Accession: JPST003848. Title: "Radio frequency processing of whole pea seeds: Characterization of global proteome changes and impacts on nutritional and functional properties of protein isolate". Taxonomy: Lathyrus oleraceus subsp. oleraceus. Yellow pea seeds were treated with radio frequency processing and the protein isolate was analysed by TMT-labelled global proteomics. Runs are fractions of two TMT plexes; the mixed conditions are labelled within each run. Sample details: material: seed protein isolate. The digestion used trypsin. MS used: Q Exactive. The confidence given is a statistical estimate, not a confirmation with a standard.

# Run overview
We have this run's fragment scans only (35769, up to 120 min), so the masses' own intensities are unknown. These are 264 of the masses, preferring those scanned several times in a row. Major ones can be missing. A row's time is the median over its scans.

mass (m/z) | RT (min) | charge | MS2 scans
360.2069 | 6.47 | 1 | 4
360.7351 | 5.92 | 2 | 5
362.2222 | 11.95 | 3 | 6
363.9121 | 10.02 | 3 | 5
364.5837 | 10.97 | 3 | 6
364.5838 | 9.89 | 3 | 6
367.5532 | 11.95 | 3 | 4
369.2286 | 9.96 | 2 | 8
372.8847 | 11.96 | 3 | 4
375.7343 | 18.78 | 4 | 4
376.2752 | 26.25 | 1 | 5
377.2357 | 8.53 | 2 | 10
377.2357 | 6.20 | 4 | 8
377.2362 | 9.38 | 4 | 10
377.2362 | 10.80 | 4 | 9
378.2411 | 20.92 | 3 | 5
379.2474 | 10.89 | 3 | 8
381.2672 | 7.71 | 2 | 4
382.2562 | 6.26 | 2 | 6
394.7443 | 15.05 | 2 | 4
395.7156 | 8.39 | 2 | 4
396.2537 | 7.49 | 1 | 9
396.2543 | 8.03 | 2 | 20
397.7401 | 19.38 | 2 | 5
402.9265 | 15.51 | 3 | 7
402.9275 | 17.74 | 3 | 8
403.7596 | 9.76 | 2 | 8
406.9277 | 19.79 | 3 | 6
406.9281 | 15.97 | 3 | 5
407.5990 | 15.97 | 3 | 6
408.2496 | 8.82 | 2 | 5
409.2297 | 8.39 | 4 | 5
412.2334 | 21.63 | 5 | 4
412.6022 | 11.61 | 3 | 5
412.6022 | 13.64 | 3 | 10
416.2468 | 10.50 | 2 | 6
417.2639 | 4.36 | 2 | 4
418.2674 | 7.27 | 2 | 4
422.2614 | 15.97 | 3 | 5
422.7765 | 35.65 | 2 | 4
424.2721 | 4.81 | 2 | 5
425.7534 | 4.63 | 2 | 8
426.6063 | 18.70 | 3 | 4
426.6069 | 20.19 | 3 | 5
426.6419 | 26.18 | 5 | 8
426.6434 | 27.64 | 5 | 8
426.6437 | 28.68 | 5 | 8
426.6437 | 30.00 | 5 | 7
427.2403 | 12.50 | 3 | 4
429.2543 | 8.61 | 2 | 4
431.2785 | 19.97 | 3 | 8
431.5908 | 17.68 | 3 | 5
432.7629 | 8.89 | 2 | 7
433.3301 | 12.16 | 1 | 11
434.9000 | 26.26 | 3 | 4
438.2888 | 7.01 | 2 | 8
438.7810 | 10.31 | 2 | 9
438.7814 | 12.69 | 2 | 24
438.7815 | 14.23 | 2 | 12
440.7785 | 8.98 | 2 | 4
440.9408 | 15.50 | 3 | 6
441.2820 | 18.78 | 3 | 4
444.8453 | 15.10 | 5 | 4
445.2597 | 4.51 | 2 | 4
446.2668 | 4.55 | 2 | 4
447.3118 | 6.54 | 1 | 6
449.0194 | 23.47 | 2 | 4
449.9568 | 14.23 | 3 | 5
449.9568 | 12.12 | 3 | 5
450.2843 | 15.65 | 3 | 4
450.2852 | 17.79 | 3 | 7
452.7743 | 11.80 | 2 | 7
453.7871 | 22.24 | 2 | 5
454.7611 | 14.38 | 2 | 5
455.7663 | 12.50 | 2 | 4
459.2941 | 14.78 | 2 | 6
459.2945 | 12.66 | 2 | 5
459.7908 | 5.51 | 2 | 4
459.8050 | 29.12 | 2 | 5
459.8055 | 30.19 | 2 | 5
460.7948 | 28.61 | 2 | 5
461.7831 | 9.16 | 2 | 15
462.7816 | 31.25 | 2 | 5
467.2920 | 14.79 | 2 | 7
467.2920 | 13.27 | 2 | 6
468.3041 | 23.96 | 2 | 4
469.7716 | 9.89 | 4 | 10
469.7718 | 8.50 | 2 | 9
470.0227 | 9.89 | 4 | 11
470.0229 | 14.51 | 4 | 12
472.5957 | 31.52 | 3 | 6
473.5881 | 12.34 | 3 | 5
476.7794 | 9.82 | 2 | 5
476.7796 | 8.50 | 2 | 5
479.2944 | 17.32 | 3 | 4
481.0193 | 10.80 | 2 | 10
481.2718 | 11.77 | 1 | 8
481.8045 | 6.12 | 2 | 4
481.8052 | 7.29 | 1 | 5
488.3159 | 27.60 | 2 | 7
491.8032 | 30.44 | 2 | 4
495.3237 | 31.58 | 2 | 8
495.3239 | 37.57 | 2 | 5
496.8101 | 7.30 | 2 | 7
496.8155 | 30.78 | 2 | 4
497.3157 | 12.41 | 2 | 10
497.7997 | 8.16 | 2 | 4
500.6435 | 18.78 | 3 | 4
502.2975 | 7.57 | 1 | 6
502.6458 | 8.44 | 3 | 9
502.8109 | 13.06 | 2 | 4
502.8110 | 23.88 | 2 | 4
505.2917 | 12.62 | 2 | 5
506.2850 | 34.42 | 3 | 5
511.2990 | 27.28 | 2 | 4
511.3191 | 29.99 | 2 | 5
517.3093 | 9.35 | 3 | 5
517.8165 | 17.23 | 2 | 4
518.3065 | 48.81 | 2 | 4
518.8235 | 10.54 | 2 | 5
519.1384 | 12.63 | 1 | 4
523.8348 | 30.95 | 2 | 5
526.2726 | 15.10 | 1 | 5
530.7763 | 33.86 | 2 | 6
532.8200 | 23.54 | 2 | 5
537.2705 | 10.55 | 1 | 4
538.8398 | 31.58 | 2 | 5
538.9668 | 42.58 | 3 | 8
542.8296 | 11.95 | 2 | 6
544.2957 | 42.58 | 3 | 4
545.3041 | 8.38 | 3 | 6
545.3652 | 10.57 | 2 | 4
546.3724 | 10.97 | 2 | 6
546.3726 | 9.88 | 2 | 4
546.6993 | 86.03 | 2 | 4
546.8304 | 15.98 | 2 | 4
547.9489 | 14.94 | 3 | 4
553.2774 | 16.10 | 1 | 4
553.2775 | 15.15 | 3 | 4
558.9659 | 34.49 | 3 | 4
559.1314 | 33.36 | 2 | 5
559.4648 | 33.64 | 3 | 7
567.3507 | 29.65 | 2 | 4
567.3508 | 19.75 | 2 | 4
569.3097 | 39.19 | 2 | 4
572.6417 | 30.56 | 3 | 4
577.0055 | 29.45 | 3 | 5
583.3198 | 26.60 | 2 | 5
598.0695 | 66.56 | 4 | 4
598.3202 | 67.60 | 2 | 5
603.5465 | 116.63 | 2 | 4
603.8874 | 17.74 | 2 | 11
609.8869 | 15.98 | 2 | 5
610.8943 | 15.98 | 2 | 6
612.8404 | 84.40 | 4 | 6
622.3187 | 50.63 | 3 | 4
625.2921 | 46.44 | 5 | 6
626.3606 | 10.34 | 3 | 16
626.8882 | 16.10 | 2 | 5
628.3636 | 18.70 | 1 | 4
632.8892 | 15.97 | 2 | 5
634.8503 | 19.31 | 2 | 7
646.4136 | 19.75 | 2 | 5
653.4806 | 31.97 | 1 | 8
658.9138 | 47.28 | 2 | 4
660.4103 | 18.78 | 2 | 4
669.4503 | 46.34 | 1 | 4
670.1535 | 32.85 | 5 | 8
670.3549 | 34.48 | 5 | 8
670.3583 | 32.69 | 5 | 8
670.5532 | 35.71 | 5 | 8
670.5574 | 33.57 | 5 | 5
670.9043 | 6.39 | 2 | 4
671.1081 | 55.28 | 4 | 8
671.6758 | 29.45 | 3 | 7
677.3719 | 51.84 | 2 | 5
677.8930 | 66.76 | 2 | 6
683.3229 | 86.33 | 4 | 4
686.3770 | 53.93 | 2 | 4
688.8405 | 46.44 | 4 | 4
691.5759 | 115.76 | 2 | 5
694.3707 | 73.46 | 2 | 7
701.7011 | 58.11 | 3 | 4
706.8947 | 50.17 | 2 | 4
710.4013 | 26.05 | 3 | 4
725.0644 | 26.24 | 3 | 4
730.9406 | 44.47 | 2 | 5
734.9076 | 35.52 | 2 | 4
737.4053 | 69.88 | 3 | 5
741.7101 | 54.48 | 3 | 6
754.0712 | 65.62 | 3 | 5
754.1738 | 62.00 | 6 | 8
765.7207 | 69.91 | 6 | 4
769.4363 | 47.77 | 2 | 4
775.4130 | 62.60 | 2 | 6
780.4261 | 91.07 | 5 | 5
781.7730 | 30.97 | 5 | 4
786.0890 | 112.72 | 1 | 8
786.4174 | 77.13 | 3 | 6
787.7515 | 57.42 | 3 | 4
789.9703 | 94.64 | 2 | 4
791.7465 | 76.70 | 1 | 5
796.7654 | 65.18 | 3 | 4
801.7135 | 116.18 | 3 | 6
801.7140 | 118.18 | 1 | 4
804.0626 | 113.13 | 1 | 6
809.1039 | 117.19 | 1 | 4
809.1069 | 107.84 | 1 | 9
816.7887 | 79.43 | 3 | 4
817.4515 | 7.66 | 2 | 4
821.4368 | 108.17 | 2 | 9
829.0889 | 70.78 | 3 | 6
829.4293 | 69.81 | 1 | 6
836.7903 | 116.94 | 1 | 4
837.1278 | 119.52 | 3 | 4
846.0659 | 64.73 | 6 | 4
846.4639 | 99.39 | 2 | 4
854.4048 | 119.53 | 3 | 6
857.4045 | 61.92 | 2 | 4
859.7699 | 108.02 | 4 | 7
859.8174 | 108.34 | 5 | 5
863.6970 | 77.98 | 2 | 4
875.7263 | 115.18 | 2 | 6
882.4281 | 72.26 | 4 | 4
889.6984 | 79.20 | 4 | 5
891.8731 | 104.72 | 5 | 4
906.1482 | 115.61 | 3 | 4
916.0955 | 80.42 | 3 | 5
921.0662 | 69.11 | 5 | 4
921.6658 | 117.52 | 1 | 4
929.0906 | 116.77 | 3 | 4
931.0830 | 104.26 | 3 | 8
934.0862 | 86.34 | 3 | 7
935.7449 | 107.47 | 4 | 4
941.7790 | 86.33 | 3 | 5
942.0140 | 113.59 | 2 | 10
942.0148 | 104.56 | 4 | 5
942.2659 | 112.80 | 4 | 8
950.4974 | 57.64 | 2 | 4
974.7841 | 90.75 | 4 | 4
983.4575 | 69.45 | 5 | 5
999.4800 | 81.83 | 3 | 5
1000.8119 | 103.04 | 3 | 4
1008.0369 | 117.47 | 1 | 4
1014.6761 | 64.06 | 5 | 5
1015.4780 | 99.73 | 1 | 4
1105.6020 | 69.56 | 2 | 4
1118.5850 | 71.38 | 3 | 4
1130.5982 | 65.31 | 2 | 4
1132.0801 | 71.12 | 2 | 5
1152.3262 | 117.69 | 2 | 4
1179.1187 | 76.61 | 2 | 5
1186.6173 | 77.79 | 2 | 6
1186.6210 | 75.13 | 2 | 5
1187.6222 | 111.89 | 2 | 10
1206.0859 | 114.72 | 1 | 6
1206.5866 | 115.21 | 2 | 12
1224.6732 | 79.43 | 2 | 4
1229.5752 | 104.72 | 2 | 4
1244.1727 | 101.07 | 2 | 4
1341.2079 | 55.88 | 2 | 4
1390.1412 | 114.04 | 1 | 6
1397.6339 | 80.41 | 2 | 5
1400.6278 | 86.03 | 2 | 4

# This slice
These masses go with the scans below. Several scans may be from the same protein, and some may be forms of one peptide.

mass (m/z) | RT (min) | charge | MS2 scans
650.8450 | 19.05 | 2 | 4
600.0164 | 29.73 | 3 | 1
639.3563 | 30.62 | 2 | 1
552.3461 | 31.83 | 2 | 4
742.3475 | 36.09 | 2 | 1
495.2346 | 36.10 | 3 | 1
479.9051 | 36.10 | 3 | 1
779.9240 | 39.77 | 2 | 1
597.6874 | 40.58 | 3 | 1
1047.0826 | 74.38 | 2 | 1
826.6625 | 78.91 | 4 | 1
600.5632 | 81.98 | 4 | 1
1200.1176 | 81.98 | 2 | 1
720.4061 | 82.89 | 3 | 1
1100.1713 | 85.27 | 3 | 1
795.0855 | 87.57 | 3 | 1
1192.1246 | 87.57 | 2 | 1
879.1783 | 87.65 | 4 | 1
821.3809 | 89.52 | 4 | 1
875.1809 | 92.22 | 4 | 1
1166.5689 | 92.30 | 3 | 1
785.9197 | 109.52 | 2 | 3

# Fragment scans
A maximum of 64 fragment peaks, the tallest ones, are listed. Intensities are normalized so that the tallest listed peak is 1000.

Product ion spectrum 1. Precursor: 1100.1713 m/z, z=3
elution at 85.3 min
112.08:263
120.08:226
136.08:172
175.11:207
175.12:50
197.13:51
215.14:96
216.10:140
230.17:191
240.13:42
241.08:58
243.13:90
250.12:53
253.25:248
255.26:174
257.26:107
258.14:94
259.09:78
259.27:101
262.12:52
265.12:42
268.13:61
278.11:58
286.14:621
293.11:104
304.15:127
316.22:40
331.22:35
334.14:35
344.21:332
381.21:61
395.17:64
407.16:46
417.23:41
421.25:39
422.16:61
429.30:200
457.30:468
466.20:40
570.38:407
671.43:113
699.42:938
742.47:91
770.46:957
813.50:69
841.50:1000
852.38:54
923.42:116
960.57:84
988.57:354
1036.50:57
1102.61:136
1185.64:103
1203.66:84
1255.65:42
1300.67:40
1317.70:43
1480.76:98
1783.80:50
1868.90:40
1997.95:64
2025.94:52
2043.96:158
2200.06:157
Shortlist: {"[+229.1629]-SC[+45.9877]ISEGAIIEDTLLM[+15.9949]GADYYETDADRR": "weak"}
Protein: Glucose-1-phosphate adenylyltransferase (KIW84_053106, A0A9D5AFT4), if the peptide is right
Fragment ions:
mz,ion
175.12,y1
331.22,y2
466.20,b2
852.38,b6
923.42,b7
1036.50,b8
136.08,immonium Y
230.17,intact tag

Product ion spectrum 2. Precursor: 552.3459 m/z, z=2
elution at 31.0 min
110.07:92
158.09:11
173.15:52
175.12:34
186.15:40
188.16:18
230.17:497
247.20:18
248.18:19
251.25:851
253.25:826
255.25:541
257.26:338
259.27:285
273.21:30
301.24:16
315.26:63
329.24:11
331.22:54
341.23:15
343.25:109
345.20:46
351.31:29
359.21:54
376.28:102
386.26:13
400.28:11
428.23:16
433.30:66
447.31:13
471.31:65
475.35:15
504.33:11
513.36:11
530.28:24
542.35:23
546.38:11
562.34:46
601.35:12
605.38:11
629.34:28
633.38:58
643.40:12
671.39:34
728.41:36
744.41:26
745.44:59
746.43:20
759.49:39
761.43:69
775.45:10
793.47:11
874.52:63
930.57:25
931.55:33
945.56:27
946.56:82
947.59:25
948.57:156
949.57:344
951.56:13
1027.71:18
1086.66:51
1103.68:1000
Shortlist: {"[+229.1629]-IAGP[+15.9949]SGK[+229.1629]": "very weak"}
Protein: Ferredoxin--NADP reductase, root isozyme, chloroplastic (Q41014), if the peptide is right
Fragment ions:
mz,ion
376.28,y1
433.30,y2
633.38,y4
761.43,y6
343.25,b1
471.31,b3
671.39,b5
728.41,b6
744.41,y6-NH3
315.26,a1
643.40,a5
1103.68,precursor
230.17,intact tag

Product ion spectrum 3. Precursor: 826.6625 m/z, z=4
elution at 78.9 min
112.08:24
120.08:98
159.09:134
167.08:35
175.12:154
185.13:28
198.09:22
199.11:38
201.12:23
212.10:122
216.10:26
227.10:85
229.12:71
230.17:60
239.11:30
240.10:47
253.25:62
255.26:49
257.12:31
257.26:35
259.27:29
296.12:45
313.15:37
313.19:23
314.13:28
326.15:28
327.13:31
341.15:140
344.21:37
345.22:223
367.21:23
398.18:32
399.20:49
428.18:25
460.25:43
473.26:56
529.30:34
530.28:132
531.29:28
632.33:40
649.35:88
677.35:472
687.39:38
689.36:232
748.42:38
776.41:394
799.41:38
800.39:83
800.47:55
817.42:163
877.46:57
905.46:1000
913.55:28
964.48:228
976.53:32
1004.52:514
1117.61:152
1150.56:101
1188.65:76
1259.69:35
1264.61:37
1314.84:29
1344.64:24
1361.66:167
Shortlist: {"[+229.1629]-NEGFVEVLAAQQSPENPNWFQGTADAVR": "very strong"}
Protein: Glucose-1-phosphate adenylyltransferase (KIW84_053106, A0A9D5AFT4)
Fragment ions:
mz,ion
175.12,y1
345.22,y3
460.25,y4
531.29,y5
632.33,y6
689.36,y7
817.42,y8
964.48,y9
1150.56,y10
1264.61,y11
1361.66,y12
344.21,b1
473.26,b2
530.28,b3
677.35,b4
776.41,b5
905.46,b6
1004.52,b7
1117.61,b8
1188.65,b9
1259.69,b10
799.41,y8-H2O
800.39,y8-NH3
1344.64,y12-NH3
649.35,a4
748.42,a5
877.46,a6
976.53,a7
185.13,LA internal
198.09,QS-H2O internal
199.11,PE-CO internal
201.12,VE-CO internal
212.10,NP internal
216.10,QS internal
227.10,PE internal
229.12,VE internal
257.12,QQ internal
296.12,SPE-H2O internal
313.15,QSP internal
314.13,SPE internal
326.15,NPN internal
341.15,PEN internal
398.18,PNW internal
399.20,AAQQ internal
428.18,SPEN internal
120.08,immonium F
159.09,immonium W
230.17,intact tag

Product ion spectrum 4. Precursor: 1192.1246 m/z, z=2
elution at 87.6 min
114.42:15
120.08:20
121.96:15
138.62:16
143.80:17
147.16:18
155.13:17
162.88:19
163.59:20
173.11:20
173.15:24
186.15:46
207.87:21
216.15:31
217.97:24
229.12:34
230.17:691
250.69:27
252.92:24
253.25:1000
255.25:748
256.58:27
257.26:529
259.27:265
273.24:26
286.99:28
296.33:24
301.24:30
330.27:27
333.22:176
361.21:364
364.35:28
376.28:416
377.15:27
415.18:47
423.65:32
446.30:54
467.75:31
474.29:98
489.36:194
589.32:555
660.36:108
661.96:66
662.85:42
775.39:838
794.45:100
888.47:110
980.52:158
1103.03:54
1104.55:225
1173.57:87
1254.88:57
Shortlist: {"[+229.1629]-MLDADITDSVIGEGC[+45.9877]VIK[+229.1629]": "strong"}
Protein: Glucose-1-phosphate adenylyltransferase (KIW84_053106, A0A9D5AFT4)
Fragment ions:
mz,ion
376.28,y1
489.36,y2
794.45,y5
980.52,y7
361.21,b1
474.29,b2
589.32,b3
660.36,b4
775.39,b5
888.47,b6
1104.55,b8
1173.57,b9-H2O
333.22,a1
446.30,a2
229.12,LD internal
415.18,LDAD internal
230.17,intact tag

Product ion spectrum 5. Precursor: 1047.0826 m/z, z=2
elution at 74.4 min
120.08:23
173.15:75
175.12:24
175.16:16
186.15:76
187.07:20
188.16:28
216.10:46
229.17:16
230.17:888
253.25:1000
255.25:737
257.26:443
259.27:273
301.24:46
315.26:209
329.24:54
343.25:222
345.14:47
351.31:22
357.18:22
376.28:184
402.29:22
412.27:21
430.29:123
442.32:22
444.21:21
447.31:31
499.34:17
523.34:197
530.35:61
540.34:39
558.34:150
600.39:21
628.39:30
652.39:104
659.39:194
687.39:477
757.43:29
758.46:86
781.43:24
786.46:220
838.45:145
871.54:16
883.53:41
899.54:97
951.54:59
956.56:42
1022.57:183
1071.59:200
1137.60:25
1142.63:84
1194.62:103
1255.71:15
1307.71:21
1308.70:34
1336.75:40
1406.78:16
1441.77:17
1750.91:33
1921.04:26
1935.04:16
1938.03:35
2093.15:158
Shortlist: {"[+229.1629]-ISQEVLGDALGEEFK[+229.1629]": "very strong"}
Protein: a variant or close relative of 40S ribosomal protein S6 (KIW84_034708, A0A9D4Y464)
Fragment ions:
mz,ion
376.28,y1
523.34,y2
652.39,y3
781.43,y4
838.45,y5
951.54,y6
1022.57,y7
1137.60,y8
1194.62,y9
1307.71,y10
1406.78,y11
1750.91,y14
343.25,b1
430.29,b2
558.34,b3
687.39,b4
786.46,b5
899.54,b6
956.56,b7
1071.59,b8
1142.63,b9
1255.71,b10
1441.77,b12
412.27,b2-H2O
540.34,b3-H2O
315.26,a1
402.29,a2
530.35,a3
659.39,a4
758.46,a5
871.54,a6
2093.15,precursor
187.07,DA internal
216.10,SQ internal
345.14,SQE internal
357.18,QEV internal
444.21,SQEV internal
120.08,immonium F
230.17,intact tag

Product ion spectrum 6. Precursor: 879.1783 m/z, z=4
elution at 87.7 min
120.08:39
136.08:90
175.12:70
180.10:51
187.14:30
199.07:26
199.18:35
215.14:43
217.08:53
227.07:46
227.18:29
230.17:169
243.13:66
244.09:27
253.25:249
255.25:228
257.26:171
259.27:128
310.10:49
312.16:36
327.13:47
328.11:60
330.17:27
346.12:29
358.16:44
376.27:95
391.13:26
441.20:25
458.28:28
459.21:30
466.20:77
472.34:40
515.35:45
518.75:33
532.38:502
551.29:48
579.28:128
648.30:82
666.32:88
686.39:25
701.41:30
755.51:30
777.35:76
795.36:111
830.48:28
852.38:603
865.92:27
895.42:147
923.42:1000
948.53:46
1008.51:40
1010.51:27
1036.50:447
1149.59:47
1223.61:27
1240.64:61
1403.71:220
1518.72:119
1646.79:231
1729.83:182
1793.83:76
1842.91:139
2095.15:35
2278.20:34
Shortlist: {"[+229.1629]-SC[+45.9877]ISEGAIIEDTLLM[+15.9949]GADYYETEADK[+229.1629]R": "strong"}
Protein: a variant or close relative of Glucose-1-phosphate adenylyltransferase (KIW84_053106, A0A9D5AFT4)
Fragment ions:
mz,ion
175.12,y1
532.38,y2
948.53,y6
1240.64,y8
1403.71,y9
1518.72,y10
1646.79,y12
1793.83,y13
1010.51,y15²⁺
466.20,b2
579.28,b3
666.32,b4
795.36,b5
852.38,b6
923.42,b7
1036.50,b8
1149.59,b9
515.35,y2-NH3
701.41,y4-NH3
1223.61,y8-NH3
1729.83,y13-CH4SO
1842.91,y14-CH4SO
648.30,b4-H2O
777.35,b5-H2O
551.29,a3
895.42,a7
1008.51,a8
187.14,TL-CO internal
199.07,SE-H2O internal
199.18,II-CO internal
215.14,TL internal
217.08,SE internal
227.18,II internal
243.13,IE internal
244.09,GAD internal
312.16,ISE-H2O internal
328.11,EDT-H2O internal
330.17,ISE internal
346.12,EDT internal
358.16,IED internal
391.13,M[+15.9949]GAD internal
459.21,IEDT internal
136.08,immonium Y
230.17,intact tag

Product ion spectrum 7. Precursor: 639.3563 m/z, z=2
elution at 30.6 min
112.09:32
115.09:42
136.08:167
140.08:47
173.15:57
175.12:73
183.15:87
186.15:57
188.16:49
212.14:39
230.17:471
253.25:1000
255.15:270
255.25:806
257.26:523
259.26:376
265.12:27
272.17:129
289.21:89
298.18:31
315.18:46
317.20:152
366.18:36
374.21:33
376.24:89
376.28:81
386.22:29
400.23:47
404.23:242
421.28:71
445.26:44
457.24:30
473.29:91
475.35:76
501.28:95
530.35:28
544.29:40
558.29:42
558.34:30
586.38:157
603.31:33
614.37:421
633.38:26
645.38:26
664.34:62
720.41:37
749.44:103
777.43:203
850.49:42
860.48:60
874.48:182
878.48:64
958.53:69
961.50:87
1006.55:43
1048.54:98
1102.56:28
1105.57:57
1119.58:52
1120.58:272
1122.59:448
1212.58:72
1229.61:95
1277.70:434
Shortlist: {"[+229.1629]-SSPIYTQPR": "very strong"}
Protein: Glucose-1-phosphate adenylyltransferase (KIW84_053106, A0A9D5AFT4)
Fragment ions:
mz,ion
175.12,y1
272.17,y2
400.23,y3
664.34,y5
874.48,y7
961.50,y8
317.20,b1
404.23,b2
614.37,b4
777.43,b5
878.48,b6
1006.55,b7
255.15,y2-NH3
386.22,b2-H2O
860.48,b6-H2O
289.21,a1
376.24,a2
473.29,a3
586.38,a4
749.44,a5
850.49,a6
1277.70,precursor
298.18,SPI internal
374.21,PIY internal
603.31,PIYTQ internal
112.09,immonium R-NH3
136.08,immonium Y
230.17,intact tag

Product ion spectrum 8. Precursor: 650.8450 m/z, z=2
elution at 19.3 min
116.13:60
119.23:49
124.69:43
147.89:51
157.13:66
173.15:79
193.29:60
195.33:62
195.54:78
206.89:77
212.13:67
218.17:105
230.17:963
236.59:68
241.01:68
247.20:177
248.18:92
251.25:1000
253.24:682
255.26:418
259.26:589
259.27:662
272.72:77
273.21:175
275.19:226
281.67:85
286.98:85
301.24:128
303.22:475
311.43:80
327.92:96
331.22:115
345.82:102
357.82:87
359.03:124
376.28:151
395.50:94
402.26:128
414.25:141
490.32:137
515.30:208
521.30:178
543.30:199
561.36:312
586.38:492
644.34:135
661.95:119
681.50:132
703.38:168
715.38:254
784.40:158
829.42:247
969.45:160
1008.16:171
Shortlist: none found

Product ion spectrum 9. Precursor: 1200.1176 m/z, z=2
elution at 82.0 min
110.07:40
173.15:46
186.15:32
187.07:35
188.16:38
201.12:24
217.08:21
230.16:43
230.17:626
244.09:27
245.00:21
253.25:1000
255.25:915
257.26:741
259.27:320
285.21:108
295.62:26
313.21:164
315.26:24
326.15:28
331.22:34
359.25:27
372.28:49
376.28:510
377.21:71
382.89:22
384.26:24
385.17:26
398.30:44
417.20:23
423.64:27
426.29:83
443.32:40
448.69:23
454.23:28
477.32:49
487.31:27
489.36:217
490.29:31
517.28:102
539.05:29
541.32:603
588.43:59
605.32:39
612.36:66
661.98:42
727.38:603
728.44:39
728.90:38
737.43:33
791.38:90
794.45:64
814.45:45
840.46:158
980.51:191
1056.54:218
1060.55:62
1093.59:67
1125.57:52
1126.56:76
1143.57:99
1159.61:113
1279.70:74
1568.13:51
Against scan 4, the neutral mass is about 15.99 Da heavier. The peaks in common include scan 4's y1, y2, y5 and y7. Moved by the same mass: that scan's b1 to 377.21, b2 to 490.29, b3 to 605.32, b5 to 791.38.
Shortlist: {"[+229.1629]-M[+15.9949]LDADITDSVIGEGC[+45.9877]VIK[+229.1629]": "strong"}
Protein: Glucose-1-phosphate adenylyltransferase (KIW84_053106, A0A9D5AFT4)
Fragment ions:
mz,ion
376.28,y1
489.36,y2
588.43,y3
737.43,y4
794.45,y5
980.51,y7
1093.59,y8
1279.70,y10
377.21,b1
490.29,b2
605.32,b3
791.38,b5
359.25,y1-NH3
426.29,b2-CH4SO
541.32,b3-CH4SO
612.36,b4-CH4SO
727.38,b5-CH4SO
840.46,b6-CH4SO
1056.54,b8-CH4SO
1143.57,b9-CH4SO
230.17,intact tag

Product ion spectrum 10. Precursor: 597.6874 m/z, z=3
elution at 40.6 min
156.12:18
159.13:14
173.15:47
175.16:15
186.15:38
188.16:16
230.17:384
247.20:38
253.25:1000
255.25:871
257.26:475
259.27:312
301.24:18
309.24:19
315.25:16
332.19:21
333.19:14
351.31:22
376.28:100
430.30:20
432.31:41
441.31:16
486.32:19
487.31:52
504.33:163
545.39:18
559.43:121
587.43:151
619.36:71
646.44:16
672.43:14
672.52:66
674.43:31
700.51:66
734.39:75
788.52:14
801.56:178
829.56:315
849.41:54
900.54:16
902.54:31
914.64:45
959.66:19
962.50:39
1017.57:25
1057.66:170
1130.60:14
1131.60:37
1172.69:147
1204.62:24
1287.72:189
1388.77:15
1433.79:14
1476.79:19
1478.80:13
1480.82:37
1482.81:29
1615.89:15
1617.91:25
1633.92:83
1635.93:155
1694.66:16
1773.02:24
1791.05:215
Shortlist: {"[+229.1629]-K[+229.1629]LEIDDDQK[+229.1629]": "very strong"}
Protein: 40S ribosomal protein S6 (KIW84_034708, A0A9D4Y464)
Fragment ions:
mz,ion
376.28,y1
504.33,y2
619.36,y3
734.39,y4
849.41,y5
962.50,y6
1204.62,y8
587.43,b1
700.51,b2
829.56,b3
1057.66,b5
1172.69,b6
1287.72,b7
486.32,y2-H2O
487.31,y2-NH3
559.43,a1
672.52,a2
801.56,a3
1791.05,precursor
230.17,intact tag

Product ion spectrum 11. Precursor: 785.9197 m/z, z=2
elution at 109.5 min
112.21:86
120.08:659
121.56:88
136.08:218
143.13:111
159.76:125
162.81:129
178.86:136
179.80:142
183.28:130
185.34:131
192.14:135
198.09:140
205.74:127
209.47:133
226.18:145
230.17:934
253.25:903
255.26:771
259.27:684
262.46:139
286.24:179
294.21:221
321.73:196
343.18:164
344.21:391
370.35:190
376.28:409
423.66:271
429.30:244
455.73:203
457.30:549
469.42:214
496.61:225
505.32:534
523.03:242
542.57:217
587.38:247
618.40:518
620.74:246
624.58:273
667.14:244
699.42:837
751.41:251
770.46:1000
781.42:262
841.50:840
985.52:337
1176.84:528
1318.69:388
Shortlist: not identified

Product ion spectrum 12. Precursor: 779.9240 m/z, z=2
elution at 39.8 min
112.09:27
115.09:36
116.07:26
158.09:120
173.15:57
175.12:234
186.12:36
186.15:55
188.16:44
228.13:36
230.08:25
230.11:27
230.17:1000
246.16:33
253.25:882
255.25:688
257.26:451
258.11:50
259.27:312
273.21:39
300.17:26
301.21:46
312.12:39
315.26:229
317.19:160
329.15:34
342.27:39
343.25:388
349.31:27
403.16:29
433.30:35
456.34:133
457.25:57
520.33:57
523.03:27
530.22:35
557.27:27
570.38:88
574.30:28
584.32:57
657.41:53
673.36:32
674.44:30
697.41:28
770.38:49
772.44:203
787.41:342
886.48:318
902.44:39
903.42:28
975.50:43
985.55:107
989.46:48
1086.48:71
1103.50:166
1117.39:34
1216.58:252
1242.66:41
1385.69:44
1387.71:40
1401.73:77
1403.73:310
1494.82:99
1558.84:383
Shortlist: {"[+229.1629]-IINSDNVQEAAR": "very strong"}
Protein: Glucose-1-phosphate adenylyltransferase (KIW84_053106, A0A9D5AFT4)
Fragment ions:
mz,ion
175.12,y1
246.16,y2
317.19,y3
574.30,y5
673.36,y6
787.41,y7
902.44,y8
989.46,y9
1103.50,y10
1216.58,y11
343.25,b1
456.34,b2
570.38,b3
657.41,b4
772.44,b5
886.48,b6
985.55,b7
1242.66,b9
158.09,y1-NH3
300.17,y3-NH3
557.27,y5-NH3
770.38,y7-NH3
1086.48,y10-NH3
315.26,a1
1558.84,precursor
329.15,DNV internal
112.09,immonium R-NH3
230.17,intact tag

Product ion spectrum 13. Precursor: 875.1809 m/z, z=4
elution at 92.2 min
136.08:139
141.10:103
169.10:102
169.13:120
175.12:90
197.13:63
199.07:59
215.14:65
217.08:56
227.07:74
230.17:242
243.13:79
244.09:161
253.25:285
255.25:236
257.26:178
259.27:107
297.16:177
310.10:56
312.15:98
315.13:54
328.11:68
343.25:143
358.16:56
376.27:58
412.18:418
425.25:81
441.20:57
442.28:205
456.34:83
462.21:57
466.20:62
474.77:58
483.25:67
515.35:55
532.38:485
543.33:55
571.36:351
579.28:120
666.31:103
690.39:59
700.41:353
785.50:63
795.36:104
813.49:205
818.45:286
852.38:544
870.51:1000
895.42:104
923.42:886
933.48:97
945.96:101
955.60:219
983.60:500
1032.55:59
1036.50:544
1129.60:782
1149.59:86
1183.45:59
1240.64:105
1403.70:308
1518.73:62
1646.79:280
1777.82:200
Against scan 6, this peptide measures about 15.99 Da lighter. Shared peaks include that scan's b8, b9, y1, y2, y8, y9, y10 and y12. Shifted by that mass: that scan's y13 to 1777.82.
Shortlist: {"[+229.1629]-SC[+45.9877]ISEGAIIEDTLLMGADYYETEADK[+229.1629]R": "strong"}
Protein: a variant or close relative of Glucose-1-phosphate adenylyltransferase (KIW84_053106, A0A9D5AFT4)
Fragment ions:
mz,ion
175.12,y1
532.38,y2
474.77,y6²⁺
1240.64,y8
1403.70,y9
1518.73,y10
1646.79,y12
1777.82,y13
945.96,y14²⁺
466.20,b2
579.28,b3
666.31,b4
795.36,b5
852.38,b6
923.42,b7
1036.50,b8
1149.59,b9
515.35,y2-NH3
895.42,a7
244.09,GAD internal
358.16,IED internal
136.08,immonium Y
230.17,intact tag
Looks chimeric with: [+229.1629]-LLDELGIPAQDVPVDQFTPLGR/3 at m/z 874.82, with y4 442.28, b2 456.34, y5 543.33, b3 571.36, y6 690.39, b4 700.41, b5 813.49, y7 818.45, b6 870.51, y8 933.48, b7 983.60, y9 1032.55, y10 1129.60

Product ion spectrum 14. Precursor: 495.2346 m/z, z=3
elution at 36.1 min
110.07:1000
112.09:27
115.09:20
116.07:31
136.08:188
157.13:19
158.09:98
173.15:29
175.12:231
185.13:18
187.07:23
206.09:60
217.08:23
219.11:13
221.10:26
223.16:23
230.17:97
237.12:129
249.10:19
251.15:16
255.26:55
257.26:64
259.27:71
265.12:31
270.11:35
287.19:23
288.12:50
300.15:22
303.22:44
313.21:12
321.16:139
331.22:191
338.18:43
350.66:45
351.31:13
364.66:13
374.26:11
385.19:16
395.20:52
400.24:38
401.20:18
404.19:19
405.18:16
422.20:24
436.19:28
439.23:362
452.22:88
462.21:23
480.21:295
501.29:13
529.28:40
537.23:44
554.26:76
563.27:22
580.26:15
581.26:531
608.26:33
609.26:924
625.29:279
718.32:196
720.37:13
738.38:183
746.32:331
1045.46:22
Shortlist: {"[+229.1629]-TC[+45.9877]EHLADTYR": "strong"}
Protein: Defensin-like protein 39 (PI39, Q01784) (or a close relative)
Fragment ions:
mz,ion
175.12,y1
338.18,y2
439.23,y3
554.26,y4
625.29,y5
738.38,y6
331.22,b1
480.21,b2
609.26,b3
746.32,b4
1045.46,b7
158.09,y1-NH3
321.16,y2-NH3
422.20,y3-NH3
537.23,y4-NH3
720.37,y6-H2O
462.21,b2-H2O
364.66,b4-H2O²⁺
303.22,a1
452.22,a2
581.26,a3
718.32,a4
157.13,LA-CO internal
185.13,LA internal
187.07,AD internal
217.08,DT internal
223.16,HL-CO internal
237.12,TY-CO internal
251.15,HL internal
265.12,TY internal
270.11,ADT-H2O internal
288.12,ADT internal
300.15,LAD internal
401.20,LADT internal
110.07,immonium H
112.09,immonium R-NH3
136.08,immonium Y
230.17,intact tag

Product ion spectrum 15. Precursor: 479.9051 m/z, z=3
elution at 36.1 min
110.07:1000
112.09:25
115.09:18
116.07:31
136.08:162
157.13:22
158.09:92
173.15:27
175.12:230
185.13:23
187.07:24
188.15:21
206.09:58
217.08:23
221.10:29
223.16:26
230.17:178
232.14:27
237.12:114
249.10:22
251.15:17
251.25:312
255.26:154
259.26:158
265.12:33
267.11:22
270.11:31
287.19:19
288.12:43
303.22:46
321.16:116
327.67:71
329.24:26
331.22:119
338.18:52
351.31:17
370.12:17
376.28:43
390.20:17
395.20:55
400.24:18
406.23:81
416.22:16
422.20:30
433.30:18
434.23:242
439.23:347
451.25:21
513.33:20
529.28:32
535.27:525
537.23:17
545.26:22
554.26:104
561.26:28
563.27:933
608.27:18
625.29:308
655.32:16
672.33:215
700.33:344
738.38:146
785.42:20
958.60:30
Relative to scan 14, this peptide measures about 45.99 Da lighter. Shared peaks include that scan's b1, y1, y2, y3, y4, y5 and y6. Moved by the same mass: scan 14's b2 to 434.23, b3 to 563.27, b4 to 700.33.
Shortlist: {"[+229.1629]-TCEHLADTYR": "strong"}
Protein: Defensin-like protein 39 (PI39, Q01784) (or a close relative)
Fragment ions:
mz,ion
175.12,y1
338.18,y2
439.23,y3
554.26,y4
625.29,y5
738.38,y6
331.22,b1
434.23,b2
563.27,b3
700.33,b4
158.09,y1-NH3
321.16,y2-NH3
422.20,y3-NH3
537.23,y4-NH3
608.27,y5-NH3
416.22,b2-H2O
545.26,b3-H2O
303.22,a1
406.23,a2
535.27,a3
672.33,a4
157.13,LA-CO internal
185.13,LA internal
187.07,AD internal
217.08,DT internal
223.16,HL-CO internal
237.12,TY-CO internal
249.10,EH-H2O internal
251.15,HL internal
265.12,TY internal
267.11,EH internal
270.11,ADT-H2O internal
288.12,ADT internal
370.12,CEH internal
110.07,immonium H
112.09,immonium R-NH3
136.08,immonium Y
230.17,intact tag

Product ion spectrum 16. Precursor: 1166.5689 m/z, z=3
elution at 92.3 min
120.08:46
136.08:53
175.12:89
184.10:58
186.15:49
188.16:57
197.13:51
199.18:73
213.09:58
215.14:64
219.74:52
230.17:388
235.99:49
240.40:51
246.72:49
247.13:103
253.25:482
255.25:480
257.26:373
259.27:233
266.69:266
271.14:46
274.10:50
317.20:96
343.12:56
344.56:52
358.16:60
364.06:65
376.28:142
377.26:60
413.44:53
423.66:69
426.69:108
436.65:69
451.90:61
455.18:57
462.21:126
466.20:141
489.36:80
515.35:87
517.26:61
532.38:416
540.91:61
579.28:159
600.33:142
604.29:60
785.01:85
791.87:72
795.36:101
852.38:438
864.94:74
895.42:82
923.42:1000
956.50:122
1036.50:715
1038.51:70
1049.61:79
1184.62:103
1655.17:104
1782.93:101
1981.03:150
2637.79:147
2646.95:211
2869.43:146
The same neutral mass as scan 13, at another charge and at about the same time. Shared peaks include scan 13's b2, b3, b5, b6, b7, b8, y1 and y2.
Shortlist: {"[+229.1629]-SC[+45.9877]ISEGAIIEDTLLMGADYYETEADK[+229.1629]R": "strong"}
Protein: a variant or close relative of Glucose-1-phosphate adenylyltransferase (KIW84_053106, A0A9D5AFT4)
Fragment ions:
mz,ion
175.12,y1
532.38,y2
266.69,y2²⁺
317.20,b1
466.20,b2
579.28,b3
795.36,b5
852.38,b6
923.42,b7
1036.50,b8
515.35,y2-NH3
895.42,a7
274.10,SEG internal
358.16,IED internal
136.08,immonium Y
230.17,intact tag

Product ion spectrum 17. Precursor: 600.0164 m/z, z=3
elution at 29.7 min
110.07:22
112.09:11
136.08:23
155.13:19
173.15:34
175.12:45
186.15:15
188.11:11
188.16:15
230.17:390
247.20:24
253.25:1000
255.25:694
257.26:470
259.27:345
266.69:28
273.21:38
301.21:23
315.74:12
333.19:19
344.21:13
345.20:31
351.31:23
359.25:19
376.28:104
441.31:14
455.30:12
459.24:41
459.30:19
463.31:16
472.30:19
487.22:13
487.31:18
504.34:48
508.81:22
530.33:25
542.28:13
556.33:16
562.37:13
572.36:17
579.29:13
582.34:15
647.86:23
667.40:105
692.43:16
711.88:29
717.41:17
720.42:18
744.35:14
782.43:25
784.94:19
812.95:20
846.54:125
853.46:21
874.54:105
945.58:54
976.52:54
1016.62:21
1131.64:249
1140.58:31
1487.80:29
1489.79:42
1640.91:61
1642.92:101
Shortlist: {"[+229.1629]-AK[+229.1629]SEAADYQK[+229.1629]": "very strong"}
Protein: 40S ribosomal protein S6 (KIW84_034708, A0A9D4Y464)
Fragment ions:
mz,ion
376.28,y1
504.34,y2
667.40,y3
782.43,y4
853.46,y5
1140.58,y8
301.21,b1
874.54,b4
945.58,b5
1016.62,b6
508.81,b6²⁺
1131.64,b7
647.86,b8²⁺
711.88,b9²⁺
359.25,y1-NH3
487.31,y2-NH3
273.21,a1
846.54,a4
136.08,immonium Y
230.17,intact tag

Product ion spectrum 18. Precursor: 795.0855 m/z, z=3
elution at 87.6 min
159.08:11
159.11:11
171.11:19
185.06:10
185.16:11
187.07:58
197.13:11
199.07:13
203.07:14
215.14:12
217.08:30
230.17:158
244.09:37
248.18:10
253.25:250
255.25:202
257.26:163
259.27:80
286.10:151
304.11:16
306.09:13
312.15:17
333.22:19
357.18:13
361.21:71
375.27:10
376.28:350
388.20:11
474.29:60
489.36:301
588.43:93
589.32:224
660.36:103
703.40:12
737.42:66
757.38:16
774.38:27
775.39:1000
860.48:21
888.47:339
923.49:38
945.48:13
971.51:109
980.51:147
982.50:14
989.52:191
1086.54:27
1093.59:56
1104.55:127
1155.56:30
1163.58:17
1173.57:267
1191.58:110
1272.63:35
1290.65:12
Same neutral mass as scan 4, in a different charge state and at about the same time. Recurring here: scan 4's b3, b4, b5, b6, b8, y1, y2 and y7.
Shortlist: {"[+229.1629]-MLDADITDSVIGEGC[+45.9877]VIK[+229.1629]": "strong"}
Protein: Glucose-1-phosphate adenylyltransferase (KIW84_053106, A0A9D5AFT4)
Fragment ions:
mz,ion
376.28,y1
489.36,y2
588.43,y3
737.42,y4
923.49,y6
980.51,y7
1093.59,y8
361.21,b1
474.29,b2
589.32,b3
660.36,b4
775.39,b5
888.47,b6
989.52,b7
1104.55,b8
1191.58,b9
1290.65,b10
757.38,b5-H2O
971.51,b7-H2O
1086.54,b8-H2O
1173.57,b9-H2O
1272.63,b10-H2O
333.22,a1
860.48,a6
1163.58,a9
159.08,DA-CO internal
171.11,IG internal
185.06,DS-H2O internal
187.07,DA internal
197.13,IT-H2O internal
199.07,TD-H2O internal
203.07,DS internal
215.14,IT internal
217.08,TD internal
244.09,GEG internal
286.10,TDS-H2O internal
304.11,TDS internal
306.09,GC[+45.9877]V internal
357.18,IGEG internal
230.17,intact tag

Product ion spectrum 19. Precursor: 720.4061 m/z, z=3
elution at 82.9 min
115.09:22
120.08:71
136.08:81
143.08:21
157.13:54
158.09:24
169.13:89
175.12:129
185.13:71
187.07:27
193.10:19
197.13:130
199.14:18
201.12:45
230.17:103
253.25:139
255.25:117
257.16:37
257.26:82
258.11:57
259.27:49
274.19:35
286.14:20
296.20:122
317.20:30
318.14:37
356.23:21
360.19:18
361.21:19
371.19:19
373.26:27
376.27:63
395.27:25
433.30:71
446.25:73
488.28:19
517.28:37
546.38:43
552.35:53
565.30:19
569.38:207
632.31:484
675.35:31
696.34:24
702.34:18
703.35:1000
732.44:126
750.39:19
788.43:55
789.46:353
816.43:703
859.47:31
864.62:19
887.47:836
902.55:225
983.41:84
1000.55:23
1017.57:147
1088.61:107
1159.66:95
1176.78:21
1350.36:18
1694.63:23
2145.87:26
Shortlist: {"[+229.1629]-SEADALAIAADIGYPVVVR": "very strong"}
Protein: Carbamoyl phosphate synthase arginine-specific large chain, chloroplastic (KIW84_057661, A0A9D5AP59)
Fragment ions:
mz,ion
175.12,y1
274.19,y2
373.26,y3
569.38,y5
732.44,y6
789.46,y7
902.55,y8
1017.57,y9
1088.61,y10
317.20,b1
446.25,b2
517.28,b3
632.31,b4
703.35,b5
816.43,b6
887.47,b7
1000.55,b8
158.09,y1-NH3
257.16,y2-NH3
356.23,y3-NH3
552.35,y5-NH3
675.35,a5
788.43,a6
859.47,a7
115.09,AA-CO internal
143.08,AA internal
157.13,AL-CO internal
169.13,PV-CO internal
185.13,AL internal
187.07,AD internal
197.13,PV internal
199.14,VV internal
258.11,ADA internal
286.14,DIG internal
296.20,PVV internal
318.14,GYP internal
360.19,YPV internal
371.19,ADAL internal
395.27,PVVV internal
136.08,immonium Y
230.17,intact tag

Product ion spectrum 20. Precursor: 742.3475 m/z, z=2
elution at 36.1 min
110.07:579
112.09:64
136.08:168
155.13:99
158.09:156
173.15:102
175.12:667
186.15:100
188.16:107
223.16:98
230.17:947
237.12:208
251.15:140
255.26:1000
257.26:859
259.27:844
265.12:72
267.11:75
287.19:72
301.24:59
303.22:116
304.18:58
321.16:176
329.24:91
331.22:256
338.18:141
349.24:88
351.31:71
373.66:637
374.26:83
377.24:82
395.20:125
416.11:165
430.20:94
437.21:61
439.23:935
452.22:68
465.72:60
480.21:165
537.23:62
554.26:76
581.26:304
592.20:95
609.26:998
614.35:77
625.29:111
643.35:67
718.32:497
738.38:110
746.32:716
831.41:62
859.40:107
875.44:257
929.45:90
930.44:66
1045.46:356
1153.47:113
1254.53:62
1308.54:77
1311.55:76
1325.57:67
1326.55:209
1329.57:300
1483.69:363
The same neutral mass as scan 14, at another charge and at about the same time. The peaks in common include scan 14's b4, b7, y1, y2, y3, y4, y5 and y6.
Shortlist: {"[+229.1629]-TC[+45.9877]EHLADTYR": "strong"}
Protein: Defensin-like protein 39 (PI39, Q01784) (or a close relative)
Fragment ions:
mz,ion
175.12,y1
338.18,y2
439.23,y3
554.26,y4
625.29,y5
738.38,y6
875.44,y7
1153.47,y9
331.22,b1
480.21,b2
609.26,b3
746.32,b4
859.40,b5
430.20,b5²⁺
930.44,b6
465.72,b6²⁺
1045.46,b7
158.09,y1-NH3
321.16,y2-NH3
537.23,y4-NH3
303.22,a1
452.22,a2
581.26,a3
718.32,a4
831.41,a5
1483.69,precursor
223.16,HL-CO internal
237.12,TY-CO internal
251.15,HL internal
265.12,TY internal
267.11,EH internal
416.11,C[+45.9877]EH internal
437.21,HLAD internal
110.07,immonium H
112.09,immonium R-NH3
136.08,immonium Y
230.17,intact tag

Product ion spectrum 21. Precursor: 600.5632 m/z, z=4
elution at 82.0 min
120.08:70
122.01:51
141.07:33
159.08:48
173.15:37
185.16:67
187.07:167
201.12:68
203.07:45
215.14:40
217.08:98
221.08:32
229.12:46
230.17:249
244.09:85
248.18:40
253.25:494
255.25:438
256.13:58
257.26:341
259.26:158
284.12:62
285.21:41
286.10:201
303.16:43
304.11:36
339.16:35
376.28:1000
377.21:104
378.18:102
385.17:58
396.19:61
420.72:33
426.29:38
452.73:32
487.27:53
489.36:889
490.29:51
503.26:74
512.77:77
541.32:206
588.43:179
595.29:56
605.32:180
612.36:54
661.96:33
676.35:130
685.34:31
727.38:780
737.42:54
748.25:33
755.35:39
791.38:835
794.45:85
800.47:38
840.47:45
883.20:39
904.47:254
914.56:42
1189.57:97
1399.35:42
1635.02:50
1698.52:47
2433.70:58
Same neutral mass as scan 9, in a different charge state and at about the same time. Shared peaks include that scan's b2, b3, b5, y1, y2, y3, y4 and y5.
Shortlist: {"[+229.1629]-M[+15.9949]LDADITDSVIGEGC[+45.9877]VIK[+229.1629]": "strong"}
Protein: Glucose-1-phosphate adenylyltransferase (KIW84_053106, A0A9D5AFT4)
Fragment ions:
mz,ion
376.28,y1
489.36,y2
588.43,y3
737.42,y4
794.45,y5
377.21,b1
490.29,b2
605.32,b3
676.35,b4
791.38,b5
904.47,b6
426.29,b2-CH4SO
541.32,b3-CH4SO
612.36,b4-CH4SO
727.38,b5-CH4SO
840.47,b6-CH4SO
1189.57,b9-H2O
159.08,DA-CO internal
187.07,DA internal
201.12,LD-CO internal
203.07,DS internal
215.14,IT internal
217.08,TD internal
229.12,LD internal
244.09,GEG internal
286.10,TDS-H2O internal
304.11,TDS internal
230.17,intact tag

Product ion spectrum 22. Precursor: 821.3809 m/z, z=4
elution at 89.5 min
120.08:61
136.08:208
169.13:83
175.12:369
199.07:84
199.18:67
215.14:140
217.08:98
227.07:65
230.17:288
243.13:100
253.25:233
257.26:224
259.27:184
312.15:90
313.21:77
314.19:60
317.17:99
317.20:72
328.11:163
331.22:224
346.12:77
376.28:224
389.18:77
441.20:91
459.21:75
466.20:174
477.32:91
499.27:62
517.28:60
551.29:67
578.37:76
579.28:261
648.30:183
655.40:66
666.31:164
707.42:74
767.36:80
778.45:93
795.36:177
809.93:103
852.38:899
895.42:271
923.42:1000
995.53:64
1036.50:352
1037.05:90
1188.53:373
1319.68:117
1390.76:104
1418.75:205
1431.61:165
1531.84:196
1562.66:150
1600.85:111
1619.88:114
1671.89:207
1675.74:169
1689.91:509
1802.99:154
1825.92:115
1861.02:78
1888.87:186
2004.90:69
Shortlist: {"[+229.1629]-SC[+45.9877]ISEGAIIEDTLLMGADYYETDADRR": "strong"}
Protein: Glucose-1-phosphate adenylyltransferase (KIW84_053106, A0A9D5AFT4)
Fragment ions:
mz,ion
175.12,y1
331.22,y2
517.28,y4
1188.53,y9
1431.61,y12
1562.66,y13
1675.74,y14
2004.90,y17
317.20,b1
466.20,b2
579.28,b3
666.31,b4
795.36,b5
852.38,b6
923.42,b7
1036.50,b8
313.21,y2-H2O
314.19,y2-NH3
499.27,y4-H2O
648.30,b4-H2O
551.29,a3
767.36,a5
895.42,a7
199.07,SE-H2O internal
215.14,TL internal
217.08,SE internal
243.13,IE internal
328.11,EDT-H2O internal
346.12,EDT internal
459.21,IEDT internal
136.08,immonium Y
230.17,intact tag

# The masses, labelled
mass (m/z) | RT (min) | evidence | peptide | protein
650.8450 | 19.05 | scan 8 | unassigned | -
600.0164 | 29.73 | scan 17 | [+229.1629]-AK[+229.1629]SEAADYQK[+229.1629] | 40S ribosomal protein S6 (A0A9D4Y464)
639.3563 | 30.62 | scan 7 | [+229.1629]-SSPIYTQPR | Glucose-1-phosphate adenylyltransferase (A0A9D5AFT4)
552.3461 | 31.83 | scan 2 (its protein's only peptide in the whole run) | [+229.1629]-IAGP[+15.9949]SGK[+229.1629] (only a guess) | Ferredoxin--NADP reductase, root isozyme, chloroplastic (Q41014), if the peptide is right (rests on one peptide)
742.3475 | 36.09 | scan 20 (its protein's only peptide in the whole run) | [+229.1629]-TC[+45.9877]EHLADTYR | PI39 (or a close relative) (rests on one peptide)
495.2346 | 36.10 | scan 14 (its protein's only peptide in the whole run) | [+229.1629]-TC[+45.9877]EHLADTYR | PI39 (or a close relative) (rests on one peptide)
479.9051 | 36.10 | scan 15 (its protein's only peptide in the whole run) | [+229.1629]-TCEHLADTYR | PI39 (or a close relative) (rests on one peptide)
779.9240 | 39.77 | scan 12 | [+229.1629]-IINSDNVQEAAR | Glucose-1-phosphate adenylyltransferase (A0A9D5AFT4)
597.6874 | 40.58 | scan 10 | [+229.1629]-K[+229.1629]LEIDDDQK[+229.1629] | 40S ribosomal protein S6 (A0A9D4Y464)
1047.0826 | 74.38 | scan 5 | [+229.1629]-ISQEVLGDALGEEFK[+229.1629] | a variant or close relative of 40S ribosomal protein S6 (A0A9D4Y464)
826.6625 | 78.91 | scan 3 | [+229.1629]-NEGFVEVLAAQQSPENPNWFQGTADAVR | Glucose-1-phosphate adenylyltransferase (A0A9D5AFT4)
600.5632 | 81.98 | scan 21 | [+229.1629]-M[+15.9949]LDADITDSVIGEGC[+45.9877]VIK[+229.1629] | Glucose-1-phosphate adenylyltransferase (A0A9D5AFT4)
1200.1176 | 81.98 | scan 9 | [+229.1629]-M[+15.9949]LDADITDSVIGEGC[+45.9877]VIK[+229.1629] | Glucose-1-phosphate adenylyltransferase (A0A9D5AFT4)
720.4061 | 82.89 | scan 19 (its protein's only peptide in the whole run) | [+229.1629]-SEADALAIAADIGYPVVVR | Carbamoyl phosphate synthase arginine-specific large chain, chloroplastic (A0A9D5AP59) (rests on one peptide)
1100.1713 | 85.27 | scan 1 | [+229.1629]-SC[+45.9877]ISEGAIIEDTLLM[+15.9949]GADYYETDADRR (uncertain) | Glucose-1-phosphate adenylyltransferase (A0A9D5AFT4), if the peptide is right
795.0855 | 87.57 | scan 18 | [+229.1629]-MLDADITDSVIGEGC[+45.9877]VIK[+229.1629] | Glucose-1-phosphate adenylyltransferase (A0A9D5AFT4)
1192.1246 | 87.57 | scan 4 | [+229.1629]-MLDADITDSVIGEGC[+45.9877]VIK[+229.1629] | Glucose-1-phosphate adenylyltransferase (A0A9D5AFT4)
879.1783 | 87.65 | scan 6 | [+229.1629]-SC[+45.9877]ISEGAIIEDTLLM[+15.9949]GADYYETEADK[+229.1629]R | a variant or close relative of Glucose-1-phosphate adenylyltransferase (A0A9D5AFT4)
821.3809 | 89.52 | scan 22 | [+229.1629]-SC[+45.9877]ISEGAIIEDTLLMGADYYETDADRR | Glucose-1-phosphate adenylyltransferase (A0A9D5AFT4)
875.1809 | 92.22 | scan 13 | [+229.1629]-SC[+45.9877]ISEGAIIEDTLLMGADYYETEADK[+229.1629]R | a variant or close relative of Glucose-1-phosphate adenylyltransferase (A0A9D5AFT4)
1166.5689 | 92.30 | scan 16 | [+229.1629]-SC[+45.9877]ISEGAIIEDTLLMGADYYETEADK[+229.1629]R | a variant or close relative of Glucose-1-phosphate adenylyltransferase (A0A9D5AFT4)
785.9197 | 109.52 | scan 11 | unassigned | -

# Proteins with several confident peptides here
- Scans 3, 4, 6, 7, 9, 12, 13, 16, 18, 21 and 22: 6 peptides of Glucose-1-phosphate adenylyltransferase (KIW84_053106, A0A9D5AFT4) or of its close relatives. Scan 1 may belong here too.
- Scans 5, 10 and 17: 3 peptides of 40S ribosomal protein S6 (KIW84_034708, A0A9D4Y464) or of its close relatives.